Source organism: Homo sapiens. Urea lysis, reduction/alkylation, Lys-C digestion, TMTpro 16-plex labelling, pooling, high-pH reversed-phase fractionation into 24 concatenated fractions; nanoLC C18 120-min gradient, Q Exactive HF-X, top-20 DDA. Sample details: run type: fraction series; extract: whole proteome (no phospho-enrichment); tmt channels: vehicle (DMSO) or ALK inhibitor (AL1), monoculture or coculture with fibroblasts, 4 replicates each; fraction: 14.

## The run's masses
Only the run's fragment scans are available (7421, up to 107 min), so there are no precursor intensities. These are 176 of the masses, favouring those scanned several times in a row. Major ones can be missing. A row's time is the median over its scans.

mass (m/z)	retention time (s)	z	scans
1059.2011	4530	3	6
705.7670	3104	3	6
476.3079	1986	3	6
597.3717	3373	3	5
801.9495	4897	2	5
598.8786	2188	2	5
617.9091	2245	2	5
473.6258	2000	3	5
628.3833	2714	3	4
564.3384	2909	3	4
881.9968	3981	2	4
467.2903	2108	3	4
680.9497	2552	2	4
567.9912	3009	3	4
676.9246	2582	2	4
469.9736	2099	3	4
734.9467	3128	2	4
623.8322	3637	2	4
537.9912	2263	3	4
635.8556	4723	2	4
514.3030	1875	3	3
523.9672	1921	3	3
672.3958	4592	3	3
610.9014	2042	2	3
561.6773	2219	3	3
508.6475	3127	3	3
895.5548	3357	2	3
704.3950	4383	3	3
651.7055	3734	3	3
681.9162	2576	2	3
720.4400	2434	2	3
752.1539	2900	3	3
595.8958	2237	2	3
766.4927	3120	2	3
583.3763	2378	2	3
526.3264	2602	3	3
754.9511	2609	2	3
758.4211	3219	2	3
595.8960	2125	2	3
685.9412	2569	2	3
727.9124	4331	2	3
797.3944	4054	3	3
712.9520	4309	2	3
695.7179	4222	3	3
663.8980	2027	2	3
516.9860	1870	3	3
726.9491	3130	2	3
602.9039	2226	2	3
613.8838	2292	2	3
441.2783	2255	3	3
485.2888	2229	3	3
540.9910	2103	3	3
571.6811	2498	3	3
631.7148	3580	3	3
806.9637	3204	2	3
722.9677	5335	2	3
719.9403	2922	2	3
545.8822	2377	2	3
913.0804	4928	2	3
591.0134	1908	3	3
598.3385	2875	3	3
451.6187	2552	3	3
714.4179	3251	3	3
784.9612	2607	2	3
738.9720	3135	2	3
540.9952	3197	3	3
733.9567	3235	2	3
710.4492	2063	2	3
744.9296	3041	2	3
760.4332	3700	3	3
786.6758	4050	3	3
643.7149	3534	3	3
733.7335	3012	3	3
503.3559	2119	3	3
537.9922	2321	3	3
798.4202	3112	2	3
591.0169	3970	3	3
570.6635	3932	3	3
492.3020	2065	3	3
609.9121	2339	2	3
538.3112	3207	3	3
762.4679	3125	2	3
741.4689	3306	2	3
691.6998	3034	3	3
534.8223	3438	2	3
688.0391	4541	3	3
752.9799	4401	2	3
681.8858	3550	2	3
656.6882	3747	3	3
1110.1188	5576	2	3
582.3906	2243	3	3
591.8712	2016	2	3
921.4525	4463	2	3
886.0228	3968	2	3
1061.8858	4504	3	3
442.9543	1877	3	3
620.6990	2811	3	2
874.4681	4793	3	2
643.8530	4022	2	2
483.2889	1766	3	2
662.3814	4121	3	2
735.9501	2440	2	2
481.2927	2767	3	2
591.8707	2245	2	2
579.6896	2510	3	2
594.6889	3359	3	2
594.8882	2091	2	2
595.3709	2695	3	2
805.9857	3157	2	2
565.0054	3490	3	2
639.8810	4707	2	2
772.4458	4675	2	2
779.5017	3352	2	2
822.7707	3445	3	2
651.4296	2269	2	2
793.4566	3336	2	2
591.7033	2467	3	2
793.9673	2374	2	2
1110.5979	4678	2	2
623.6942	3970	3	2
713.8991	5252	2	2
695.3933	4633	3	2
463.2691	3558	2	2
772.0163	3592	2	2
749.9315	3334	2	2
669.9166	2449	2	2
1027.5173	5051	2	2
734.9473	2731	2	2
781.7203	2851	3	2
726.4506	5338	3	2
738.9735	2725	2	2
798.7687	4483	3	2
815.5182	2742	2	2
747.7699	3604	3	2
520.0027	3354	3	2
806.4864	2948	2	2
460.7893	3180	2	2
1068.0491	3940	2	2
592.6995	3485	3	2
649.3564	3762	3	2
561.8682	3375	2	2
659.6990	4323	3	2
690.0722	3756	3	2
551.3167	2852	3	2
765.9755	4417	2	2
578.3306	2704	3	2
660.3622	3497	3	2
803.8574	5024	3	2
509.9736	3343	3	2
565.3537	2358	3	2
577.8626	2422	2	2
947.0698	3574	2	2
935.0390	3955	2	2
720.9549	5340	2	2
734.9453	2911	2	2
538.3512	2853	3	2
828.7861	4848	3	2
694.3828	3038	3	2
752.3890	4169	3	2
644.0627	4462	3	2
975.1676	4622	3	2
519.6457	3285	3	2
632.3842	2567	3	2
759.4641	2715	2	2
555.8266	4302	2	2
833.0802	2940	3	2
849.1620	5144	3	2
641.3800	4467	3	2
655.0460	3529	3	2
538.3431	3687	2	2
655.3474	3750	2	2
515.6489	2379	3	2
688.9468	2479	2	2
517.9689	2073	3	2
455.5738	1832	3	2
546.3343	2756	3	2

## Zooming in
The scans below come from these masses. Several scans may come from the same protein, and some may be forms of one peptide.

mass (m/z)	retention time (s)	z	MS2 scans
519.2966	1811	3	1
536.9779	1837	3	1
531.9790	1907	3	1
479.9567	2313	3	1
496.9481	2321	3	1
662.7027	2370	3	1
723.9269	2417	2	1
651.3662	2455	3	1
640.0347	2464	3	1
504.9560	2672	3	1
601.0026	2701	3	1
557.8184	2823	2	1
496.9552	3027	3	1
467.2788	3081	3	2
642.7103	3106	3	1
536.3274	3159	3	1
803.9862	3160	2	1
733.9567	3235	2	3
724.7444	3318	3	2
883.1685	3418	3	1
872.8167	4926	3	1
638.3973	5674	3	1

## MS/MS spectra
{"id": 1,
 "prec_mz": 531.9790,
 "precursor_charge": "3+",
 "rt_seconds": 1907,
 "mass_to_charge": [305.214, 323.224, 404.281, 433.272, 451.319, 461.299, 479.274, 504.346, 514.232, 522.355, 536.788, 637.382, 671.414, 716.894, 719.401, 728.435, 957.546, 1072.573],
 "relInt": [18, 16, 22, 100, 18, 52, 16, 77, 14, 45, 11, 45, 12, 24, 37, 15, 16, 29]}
Peak assignments: 451.32: y1+ +K[+304.2071], 522.36: y2+ +A, 637.38: y3+ +D, 957.55: b7+, 479.27: b7++, 1072.57: b8+ +D, 536.79: b8++, 504.35: y2-H2O+, 671.41: b4-NH3+, 728.44: b5-NH3+, 305.21: intact tag
Putative IDs:
#1 [+304.2071]-RLGGGPDDAK[+304.2071] - 90%
Protein: RAC-gamma serine/threonine-protein kinase (AKT3, Q9Y243)

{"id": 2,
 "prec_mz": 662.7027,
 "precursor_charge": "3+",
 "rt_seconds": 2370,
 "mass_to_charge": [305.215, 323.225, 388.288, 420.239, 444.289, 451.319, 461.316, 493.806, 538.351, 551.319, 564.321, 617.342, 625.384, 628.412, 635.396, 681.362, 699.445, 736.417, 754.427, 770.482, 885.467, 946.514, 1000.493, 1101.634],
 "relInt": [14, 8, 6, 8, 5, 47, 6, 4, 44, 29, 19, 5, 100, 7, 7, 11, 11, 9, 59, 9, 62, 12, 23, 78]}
Peak assignments: 451.32: y1+ +K[+304.2071], 538.35: y2+ +S, 625.38: y3+ +S, 754.43: y4+ +E, 885.47: y5+ +M, 1000.49: y6+ +D, 461.32: b1+ +[+304.2071]-R, 323.23: b3++ +LA, 493.81: b7++, 1101.63: b8+ +D, 551.32: b8++, 681.36: b10++ +ME, 736.42: y4-H2O+, 628.41: b3-NH3+, 699.45: b4-NH3+, 770.48: b5-NH3+, 305.22: intact tag
Putative IDs:
#1 [+304.2071]-RLAAAQADMESSK[+304.2071] - 99%
Protein: Guanylate kinase (GUK1, Q16774)

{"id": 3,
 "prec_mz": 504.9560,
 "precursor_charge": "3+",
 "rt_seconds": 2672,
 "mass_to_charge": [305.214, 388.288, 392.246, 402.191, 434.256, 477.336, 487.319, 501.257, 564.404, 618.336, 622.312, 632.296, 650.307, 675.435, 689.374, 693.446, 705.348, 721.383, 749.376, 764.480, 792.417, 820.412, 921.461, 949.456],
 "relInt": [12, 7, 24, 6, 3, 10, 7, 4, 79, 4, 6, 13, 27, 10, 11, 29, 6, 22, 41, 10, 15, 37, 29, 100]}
Peak assignments: 564.40: y2+ +LK[+304.2071], 693.45: y3+ +E, 764.48: y4+ +A, 402.19: b3+ +MNR, 650.31: b5+ +FT, 749.38: b6+ +V, 820.41: b7+ +A, 949.46: b8+ +E, 675.44: y3-H2O+, 632.30: b5-H2O+, 622.31: a5+, 721.38: a6+, 792.42: a7+, 921.46: a8+, 305.21: intact tag
Putative IDs:
#1 MNRFTVAELK[+304.2071] - 99%
Protein: Splicing factor 3B subunit 2 (SF3B2, Q13435)

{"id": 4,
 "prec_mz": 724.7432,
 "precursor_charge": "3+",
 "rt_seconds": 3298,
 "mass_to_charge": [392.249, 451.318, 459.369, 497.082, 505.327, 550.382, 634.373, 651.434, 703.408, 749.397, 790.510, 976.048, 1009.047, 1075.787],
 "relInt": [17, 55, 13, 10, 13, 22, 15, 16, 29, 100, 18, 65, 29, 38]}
Peak assignments: 451.32: y1+ +K[+304.2071], 550.38: y2+ +V, 651.43: y3+ +T, 392.25: b1+ +[+304.2071]-S, 505.33: b2+ +L, 634.37: b3+ +E, 749.40: b4+ +D, 790.51: y4-NH3+, 703.41: y9-H2O++
Putative IDs:
#1 [+304.2071]-SLEDQVEM[+15.9949]LRTVK[+304.2071] - 99%
Protein: Glucosidase 2 subunit beta (PRKCSH, P14314)

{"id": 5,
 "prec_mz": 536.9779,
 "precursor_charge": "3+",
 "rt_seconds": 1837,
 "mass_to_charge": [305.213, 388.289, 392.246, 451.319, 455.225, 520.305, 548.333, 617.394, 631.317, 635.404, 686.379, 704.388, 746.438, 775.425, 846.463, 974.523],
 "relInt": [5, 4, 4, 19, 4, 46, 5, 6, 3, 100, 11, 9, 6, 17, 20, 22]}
Peak assignments: 451.32: y1+ +K[+304.2071], 635.40: y3+ +PS, 392.25: b1+ +[+304.2071]-S, 520.31: b2+ +Q, 704.39: b4+ +PS, 775.43: b5+ +A, 846.46: b6+ +A, 974.52: b7+ +Q, 617.39: y3-H2O+, 746.44: y4-NH3+, 686.38: b4-H2O+, 455.23: internal-PSAAQ, 305.21: intact tag
Putative IDs:
#1 [+304.2071]-SQPSAAQPSK[+304.2071] - 99%
Protein: Synaptopodin-2 (SYNPO2, Q9UMS6)

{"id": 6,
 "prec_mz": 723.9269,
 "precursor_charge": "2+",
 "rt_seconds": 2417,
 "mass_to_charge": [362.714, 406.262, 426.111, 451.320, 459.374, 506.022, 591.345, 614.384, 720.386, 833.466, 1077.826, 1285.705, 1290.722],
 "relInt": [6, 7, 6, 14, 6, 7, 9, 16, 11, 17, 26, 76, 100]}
Peak assignments: 451.32: y1+ +K[+304.2071], 614.38: y2+ +Y, 406.26: b1+ +[+304.2071]-T, 591.35: b3+ +GQ, 720.39: b4+ +E, 833.47: b5+ +I
Putative IDs:
#1 [+304.2071]-TGQEIYK[+304.2071] - 99%
Protein: Rab5 GDP/GTP exchange factor (RABGEF1, Q9UJ41)

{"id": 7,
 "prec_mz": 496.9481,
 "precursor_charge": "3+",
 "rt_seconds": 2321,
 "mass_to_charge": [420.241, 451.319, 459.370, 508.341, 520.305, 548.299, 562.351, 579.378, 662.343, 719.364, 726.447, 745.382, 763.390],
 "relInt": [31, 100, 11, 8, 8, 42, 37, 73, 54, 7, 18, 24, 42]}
Peak assignments: 451.32: y1+ +K[+304.2071], 579.38: y2+ +Q, 726.45: y3+ +F, 420.24: b1+ +[+304.2071]-D, 548.30: b2+ +Q, 662.34: b3+ +N, 763.39: b4+ +T, 562.35: y2-NH3+, 745.38: b4-H2O+, 520.31: a2+
Putative IDs:
#1 [+304.2071]-DQNTFQK[+304.2071] - 99%
Protein: FAST kinase domain-containing protein 4 (TBRG4, Q969Z0)

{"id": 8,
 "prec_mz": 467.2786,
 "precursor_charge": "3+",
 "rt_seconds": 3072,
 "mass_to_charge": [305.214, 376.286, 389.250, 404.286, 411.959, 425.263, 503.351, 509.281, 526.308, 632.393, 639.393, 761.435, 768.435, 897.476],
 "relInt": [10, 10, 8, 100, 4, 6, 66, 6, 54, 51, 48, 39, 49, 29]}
Peak assignments: 425.26: y3+ +RIH, 526.31: y4+ +T, 639.39: y5+ +L, 768.44: y6+ +E, 897.48: y7+ +E, 404.29: b1+ +[+304.2071]-V, 503.35: b2+ +V, 632.39: b3+ +E, 761.44: b4+ +E, 509.28: y4-NH3+, 376.29: a1+, 305.21: intact tag
Putative IDs:
#1 [+304.2071]-VVEELTRIH - 99%
Protein: DNA damage-binding protein 1 (DDB1, Q16531)

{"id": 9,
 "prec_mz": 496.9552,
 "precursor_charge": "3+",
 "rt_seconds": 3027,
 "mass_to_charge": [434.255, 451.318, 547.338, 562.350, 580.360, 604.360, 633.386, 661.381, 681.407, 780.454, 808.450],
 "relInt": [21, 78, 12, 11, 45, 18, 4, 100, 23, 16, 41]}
Peak assignments: 451.32: y1+ +K[+304.2071], 580.36: y2+ +E, 681.41: y3+ +T, 434.26: b1+ +[+304.2071]-E, 547.34: b2+ +L, 604.36: b3+ +G, 661.38: b4+ +G, 808.45: b5+ +F, 562.35: y2-H2O+, 633.39: a4+, 780.45: a5+
Putative IDs:
#1 [+304.2071]-ELGGFTEK[+304.2071] - 99%
Protein: Translocator protein (TSPO, P30536)

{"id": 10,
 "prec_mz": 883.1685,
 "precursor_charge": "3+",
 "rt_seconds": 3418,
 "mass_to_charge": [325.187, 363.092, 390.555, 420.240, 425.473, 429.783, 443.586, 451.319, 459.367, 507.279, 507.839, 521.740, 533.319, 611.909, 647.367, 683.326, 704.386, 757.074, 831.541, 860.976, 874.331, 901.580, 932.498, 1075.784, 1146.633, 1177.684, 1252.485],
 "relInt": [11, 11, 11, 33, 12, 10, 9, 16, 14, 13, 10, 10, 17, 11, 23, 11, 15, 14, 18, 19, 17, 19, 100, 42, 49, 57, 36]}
Peak assignments: 451.32: y1+ +K[+304.2071], 1177.68: y8+, 420.24: b1+ +[+304.2071]-D, 533.32: b2+ +L, 647.37: b3+ +N, 704.39: b4+ +G, 932.50: b6+ +ID, 1146.63: b8+ +LT, 325.19: internal-PVQ
Putative IDs:
#1 [+304.2071]-DLNGIDLTPVQDTPVASRK[+304.2071] - 90%
Protein: Axin interactor, dorsalization-associated protein (AIDA, Q96BJ3)

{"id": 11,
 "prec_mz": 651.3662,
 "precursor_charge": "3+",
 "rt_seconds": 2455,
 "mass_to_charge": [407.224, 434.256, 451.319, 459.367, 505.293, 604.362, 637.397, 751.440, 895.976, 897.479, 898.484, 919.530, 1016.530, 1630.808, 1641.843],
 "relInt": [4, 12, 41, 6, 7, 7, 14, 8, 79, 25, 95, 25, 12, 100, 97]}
Peak assignments: 451.32: y1+ +K[+304.2071], 637.40: y2+ +W, 751.44: y3+ +N, 919.53: y5+ +PA, 434.26: b1+ +[+304.2071]-E, 505.29: b2+ +A, 604.36: b3+ +V, 1016.53: b7-NH3+
Putative IDs:
#1 [+304.2071]-EAVREGSPANWK[+304.2071] - 99%
Protein: Actin-like protein 6A (ACTL6A, O96019)

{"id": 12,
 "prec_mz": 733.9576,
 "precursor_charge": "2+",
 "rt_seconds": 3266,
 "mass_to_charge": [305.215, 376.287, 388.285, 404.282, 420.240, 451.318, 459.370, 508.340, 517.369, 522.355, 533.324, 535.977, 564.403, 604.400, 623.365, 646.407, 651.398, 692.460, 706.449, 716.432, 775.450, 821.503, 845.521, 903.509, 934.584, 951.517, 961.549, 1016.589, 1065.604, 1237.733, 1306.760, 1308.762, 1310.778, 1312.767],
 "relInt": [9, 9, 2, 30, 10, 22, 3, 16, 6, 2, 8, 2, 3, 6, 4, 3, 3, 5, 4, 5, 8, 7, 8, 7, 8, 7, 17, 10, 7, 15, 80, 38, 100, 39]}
Peak assignments: 451.32: y1+ +K[+304.2071], 564.40: y2+ +L, 692.46: y3+ +Q, 821.50: y4+ +E, 934.58: y5+ +L, 404.28: b1+ +[+304.2071]-V, 533.32: b2+ +E, 646.41: b3+ +L, 775.45: b4+ +E, 903.51: b5+ +Q, 1016.59: b6+ +L, 376.29: a1+, 305.22: intact tag
Putative IDs:
#1 [+304.2071]-VELEQLK[+304.2071] - 99%
Protein: Protein FAM114A2 (FAM114A2, Q9NRY5)

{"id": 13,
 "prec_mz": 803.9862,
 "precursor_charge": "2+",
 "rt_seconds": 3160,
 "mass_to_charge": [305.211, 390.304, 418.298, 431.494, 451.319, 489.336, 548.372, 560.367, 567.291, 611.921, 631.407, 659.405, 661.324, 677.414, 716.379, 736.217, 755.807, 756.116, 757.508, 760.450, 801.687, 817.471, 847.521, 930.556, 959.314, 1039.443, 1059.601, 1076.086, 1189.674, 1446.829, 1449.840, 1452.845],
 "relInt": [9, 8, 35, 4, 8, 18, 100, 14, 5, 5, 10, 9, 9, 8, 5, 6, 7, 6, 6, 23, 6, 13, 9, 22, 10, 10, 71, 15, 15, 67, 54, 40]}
Peak assignments: 451.32: y1+ +K[+304.2071], 548.37: y2+ +P, 677.41: y3+ +E, 847.52: y5+ +GL, 1189.67: y9+, 418.30: b1+ +[+304.2071]-L, 489.34: b2+ +A, 560.37: b3+ +A, 631.41: b4+ +A, 760.45: b5+ +E, 817.47: b6+ +G, 930.56: b7+ +L, 1059.60: b8+ +E, 659.41: y3-H2O+, 390.30: a1+, 305.21: intact tag
Putative IDs:
#1 [+304.2071]-LAAAEGLEPK[+304.2071] - 99%
Protein: Protein phosphatase inhibitor 2 family member B (PPP1R2B, Q6NXS1) (or a close relative)

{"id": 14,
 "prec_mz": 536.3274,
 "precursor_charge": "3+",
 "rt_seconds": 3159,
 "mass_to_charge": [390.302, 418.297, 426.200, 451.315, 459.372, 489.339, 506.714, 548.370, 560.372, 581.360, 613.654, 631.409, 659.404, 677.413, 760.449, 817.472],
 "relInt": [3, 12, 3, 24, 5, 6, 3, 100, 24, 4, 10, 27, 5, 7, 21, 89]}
Same neutral mass as scan 13, at another charge and at about the same time. Recurring here: that scan's b2+, b3+, b4+, b5+, b6+, y1+, y2+ and y3+.
Peak assignments: 451.32: y1+ +K[+304.2071], 548.37: y2+ +P, 677.41: y3+ +E, 418.30: b1+ +[+304.2071]-L, 489.34: b2+ +A, 560.37: b3+ +A, 631.41: b4+ +A, 760.45: b5+ +E, 817.47: b6+ +G, 659.40: y3-H2O+, 390.30: a1+
Putative IDs:
#1 [+304.2071]-LAAAEGLEPK[+304.2071] - 99%
Protein: Protein phosphatase inhibitor 2 family member B (PPP1R2B, Q6NXS1) (or a close relative)

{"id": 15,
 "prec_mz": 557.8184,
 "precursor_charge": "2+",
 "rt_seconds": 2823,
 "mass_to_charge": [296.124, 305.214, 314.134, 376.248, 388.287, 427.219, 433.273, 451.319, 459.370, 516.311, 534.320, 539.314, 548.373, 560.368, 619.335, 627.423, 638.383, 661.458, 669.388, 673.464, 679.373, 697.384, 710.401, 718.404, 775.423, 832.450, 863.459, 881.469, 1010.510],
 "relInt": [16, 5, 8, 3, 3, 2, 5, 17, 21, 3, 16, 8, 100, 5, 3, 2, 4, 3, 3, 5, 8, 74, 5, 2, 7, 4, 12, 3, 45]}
Peak assignments: nothing assigned
Putative IDs: no peptide assigned

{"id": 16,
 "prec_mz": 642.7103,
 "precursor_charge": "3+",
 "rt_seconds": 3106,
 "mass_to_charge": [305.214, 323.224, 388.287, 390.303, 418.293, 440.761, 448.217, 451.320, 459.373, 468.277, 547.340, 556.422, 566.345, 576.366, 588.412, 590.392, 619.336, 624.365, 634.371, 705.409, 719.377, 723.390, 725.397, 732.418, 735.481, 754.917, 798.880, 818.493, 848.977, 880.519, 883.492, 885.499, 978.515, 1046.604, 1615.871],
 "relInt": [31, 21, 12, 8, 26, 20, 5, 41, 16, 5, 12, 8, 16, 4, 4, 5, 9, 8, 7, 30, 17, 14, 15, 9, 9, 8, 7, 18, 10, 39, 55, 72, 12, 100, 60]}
Peak assignments: 451.32: y1+ +K[+304.2071], 880.52: y5+, 440.76: y5++, 754.92: y11++, 418.29: b1+ +[+304.2071]-I, 547.34: b2+ +E, 634.37: b3+ +S, 705.41: b4+ +A, 818.49: b5+ +L, 1046.60: b7+ +LD, 590.39: y2-NH3+, 978.52: y6-NH3+, 390.30: a1+, 305.21: intact tag
Putative IDs:
#1 [+304.2071]-IESALLDGSERK[+304.2071] - 99%
Protein: Nidogen-2 (NID2, Q14112)

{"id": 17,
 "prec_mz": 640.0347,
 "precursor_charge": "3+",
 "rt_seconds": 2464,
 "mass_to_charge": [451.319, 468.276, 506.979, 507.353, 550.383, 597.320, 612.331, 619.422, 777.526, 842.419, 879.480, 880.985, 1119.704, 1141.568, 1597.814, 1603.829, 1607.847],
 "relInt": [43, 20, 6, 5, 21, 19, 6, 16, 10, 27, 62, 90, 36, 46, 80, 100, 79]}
Peak assignments: 451.32: y1+ +K[+304.2071], 550.38: y2+ +V, 777.53: y4+ +AR, 468.28: b1+ +[+304.2071]-Y, 597.32: b2+ +E, 842.42: b5+ +TSG, 1141.57: b8+ +IGE
Putative IDs:
#1 [+304.2071]-YETSGIGEARVK[+304.2071] - 99%
Protein: Syntaxin-binding protein 1 (STXBP1, P61764)

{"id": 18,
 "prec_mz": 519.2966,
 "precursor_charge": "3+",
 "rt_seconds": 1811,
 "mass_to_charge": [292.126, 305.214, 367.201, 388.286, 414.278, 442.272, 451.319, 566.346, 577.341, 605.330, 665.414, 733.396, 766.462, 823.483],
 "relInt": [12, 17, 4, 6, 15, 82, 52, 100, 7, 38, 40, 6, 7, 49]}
Peak assignments: 451.32: y1+ +K[+304.2071], 566.35: y2+ +D, 665.41: y3+ +V, 766.46: y4+ +T, 823.48: y5+ +G, 442.27: b1+ +[+304.2071]-H, 605.33: b2+ +Y, 733.40: b3+ +Q, 367.20: b3++, 414.28: a1+, 577.34: a2+, 292.13: internal-YQ, 305.21: intact tag
Putative IDs:
#1 [+304.2071]-HYQGTVDK[+304.2071] - 99%
Protein: Syntaxin-binding protein 1 (STXBP1, P61764)

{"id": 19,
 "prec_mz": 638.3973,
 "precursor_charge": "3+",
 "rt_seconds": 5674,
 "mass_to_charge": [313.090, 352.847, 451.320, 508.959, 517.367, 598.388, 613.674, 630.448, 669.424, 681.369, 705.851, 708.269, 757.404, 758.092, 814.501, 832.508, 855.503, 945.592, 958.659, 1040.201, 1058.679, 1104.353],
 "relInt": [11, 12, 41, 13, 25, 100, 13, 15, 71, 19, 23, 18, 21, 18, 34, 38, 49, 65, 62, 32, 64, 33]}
Peak assignments: 451.32: y1+ +K[+304.2071], 598.39: y2+ +F, 669.42: y3+ +A, 855.50: y4+ +W, 517.37: b2+ +[+304.2071]-LV, 630.45: b3+ +L, 832.51: b5+ +DS, 945.59: b6+ +I, 1058.68: b7+ +I, 814.50: b5-H2O+
Putative IDs:
#1 [+304.2071]-LVLDSIIWAFK[+304.2071] - 99%
Protein: Exportin-1 (XPO1, O14980)

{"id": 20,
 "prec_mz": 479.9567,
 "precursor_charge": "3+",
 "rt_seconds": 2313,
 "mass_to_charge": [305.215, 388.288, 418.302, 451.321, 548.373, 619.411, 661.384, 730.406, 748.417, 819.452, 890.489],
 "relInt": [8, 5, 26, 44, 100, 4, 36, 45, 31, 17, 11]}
Peak assignments: 451.32: y1+ +K[+304.2071], 548.37: y2+ +P, 619.41: y3+ +A, 418.30: b1+ +[+304.2071]-L, 661.38: b3+ +EN, 748.42: b4+ +S, 819.45: b5+ +A, 890.49: b6+ +A, 730.41: b4-H2O+, 305.22: intact tag
Putative IDs:
#1 [+304.2071]-LENSAAPK[+304.2071] - 99%
Protein: Splicing factor 3B subunit 2 (SF3B2, Q13435)

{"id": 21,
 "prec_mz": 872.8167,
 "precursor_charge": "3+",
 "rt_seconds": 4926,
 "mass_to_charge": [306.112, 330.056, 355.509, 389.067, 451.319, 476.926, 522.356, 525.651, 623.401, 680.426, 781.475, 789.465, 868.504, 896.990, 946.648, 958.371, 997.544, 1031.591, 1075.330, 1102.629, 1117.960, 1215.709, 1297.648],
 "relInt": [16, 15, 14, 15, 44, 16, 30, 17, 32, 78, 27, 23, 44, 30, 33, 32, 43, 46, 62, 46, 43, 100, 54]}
Peak assignments: 451.32: y1+ +K[+304.2071], 522.36: y2+ +A, 623.40: y3+ +T, 680.43: y4+ +G, 781.48: y5+ +T, 868.50: y6+ +S, 997.54: y7+ +E, 789.47: b4+, 1031.59: b6+ +LE, 1102.63: b7+ +A, 1215.71: b8+ +L, 1297.65: y10-NH3+, 306.11: internal-SM[+15.9949]A
Putative IDs:
#1 [+304.2071]-ELLELEALSM[+15.9949]AVESTGTAK[+304.2071] - 99%
Protein: Major vault protein (MVP, Q14764)

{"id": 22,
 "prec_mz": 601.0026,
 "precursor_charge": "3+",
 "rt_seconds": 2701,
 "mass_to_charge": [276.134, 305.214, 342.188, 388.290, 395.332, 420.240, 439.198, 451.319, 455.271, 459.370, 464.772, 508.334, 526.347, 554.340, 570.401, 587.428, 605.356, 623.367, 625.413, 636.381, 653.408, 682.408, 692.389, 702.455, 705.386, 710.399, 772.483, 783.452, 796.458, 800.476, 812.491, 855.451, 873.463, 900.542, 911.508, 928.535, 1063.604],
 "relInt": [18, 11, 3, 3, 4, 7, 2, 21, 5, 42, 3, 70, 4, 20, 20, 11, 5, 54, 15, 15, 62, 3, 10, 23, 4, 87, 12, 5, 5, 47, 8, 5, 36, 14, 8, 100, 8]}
Peak assignments: 451.32: y1+ +K[+304.2071], 623.37: y3+ +DG, 710.40: y4+ +S, 873.46: y5+ +Y, 342.19: b3+ +QGR, 455.27: b4+ +I, 554.34: b5+ +V, 653.41: b6+ +V, 800.48: b7+ +F, 928.54: b8+ +Q, 464.77: b8++, 605.36: y3-H2O+, 692.39: y4-H2O+, 855.45: y5-H2O+, 636.38: b6-NH3+, 783.45: b7-NH3+, 911.51: b8-NH3+, 526.35: a5+, 625.41: a6+, 772.48: a7+, 900.54: a8+, 276.13: internal-FQ, 439.20: internal-FQY, 305.21: intact tag
Putative IDs:
#1 QGRIVVFQYSDGK[+304.2071] - 99%
Protein: DNA damage-binding protein 1 (DDB1, Q16531)

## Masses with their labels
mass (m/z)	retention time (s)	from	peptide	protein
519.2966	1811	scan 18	[+304.2071]-HYQGTVDK[+304.2071]	STXBP1
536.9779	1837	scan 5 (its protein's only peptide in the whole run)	[+304.2071]-SQPSAAQPSK[+304.2071]	SYNPO2 (rests on one peptide)
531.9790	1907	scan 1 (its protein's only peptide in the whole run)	[+304.2071]-RLGGGPDDAK[+304.2071]	AKT3 (rests on one peptide)
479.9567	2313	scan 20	[+304.2071]-LENSAAPK[+304.2071]	SF3B2
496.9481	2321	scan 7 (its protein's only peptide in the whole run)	[+304.2071]-DQNTFQK[+304.2071]	TBRG4 (rests on one peptide)
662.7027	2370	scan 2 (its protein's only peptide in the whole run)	[+304.2071]-RLAAAQADMESSK[+304.2071]	GUK1 (rests on one peptide)
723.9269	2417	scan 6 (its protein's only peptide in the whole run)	[+304.2071]-TGQEIYK[+304.2071]	RABGEF1 (rests on one peptide)
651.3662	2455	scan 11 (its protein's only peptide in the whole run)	[+304.2071]-EAVREGSPANWK[+304.2071]	ACTL6A (rests on one peptide)
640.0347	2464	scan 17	[+304.2071]-YETSGIGEARVK[+304.2071]	STXBP1
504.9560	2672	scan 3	MNRFTVAELK[+304.2071]	SF3B2
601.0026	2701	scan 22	QGRIVVFQYSDGK[+304.2071]	DDB1
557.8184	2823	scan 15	unknown	-
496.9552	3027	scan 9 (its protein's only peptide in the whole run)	[+304.2071]-ELGGFTEK[+304.2071]	TSPO (rests on one peptide)
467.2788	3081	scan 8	[+304.2071]-VVEELTRIH	DDB1
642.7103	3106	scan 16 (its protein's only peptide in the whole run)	[+304.2071]-IESALLDGSERK[+304.2071]	NID2 (rests on one peptide)
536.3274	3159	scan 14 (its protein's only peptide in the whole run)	[+304.2071]-LAAAEGLEPK[+304.2071]	PPP1R2B (or a close relative) (rests on one peptide)
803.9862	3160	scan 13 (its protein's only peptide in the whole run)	[+304.2071]-LAAAEGLEPK[+304.2071]	PPP1R2B (or a close relative) (rests on one peptide)
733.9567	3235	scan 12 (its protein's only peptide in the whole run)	[+304.2071]-VELEQLK[+304.2071]	FAM114A2 (rests on one peptide)
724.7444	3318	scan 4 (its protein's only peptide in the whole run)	[+304.2071]-SLEDQVEM[+15.9949]LRTVK[+304.2071]	PRKCSH (rests on one peptide)
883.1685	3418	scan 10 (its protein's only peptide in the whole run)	[+304.2071]-DLNGIDLTPVQDTPVASRK[+304.2071]	AIDA (rests on one peptide)
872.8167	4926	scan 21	[+304.2071]-ELLELEALSM[+15.9949]AVESTGTAK[+304.2071]	MVP
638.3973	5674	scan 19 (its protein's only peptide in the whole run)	[+304.2071]-LVLDSIIWAFK[+304.2071]	XPO1 (rests on one peptide)

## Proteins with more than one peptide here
- Scans 3 and 20: 2 peptides of Splicing factor 3B subunit 2 (SF3B2, Q13435). These scans cover residues 413-420 and 457-466 of its 895 residues.
- Scans 8 and 22: 2 peptides of DNA damage-binding protein 1 (DDB1, Q16531). These scans cover residues 845-857 and 1132-1140 of its 1140 residues.
- Scans 17 and 18: 2 peptides of Syntaxin-binding protein 1 (STXBP1, P61764). These scans cover residues 266-277 and 357-364 of its 594 residues.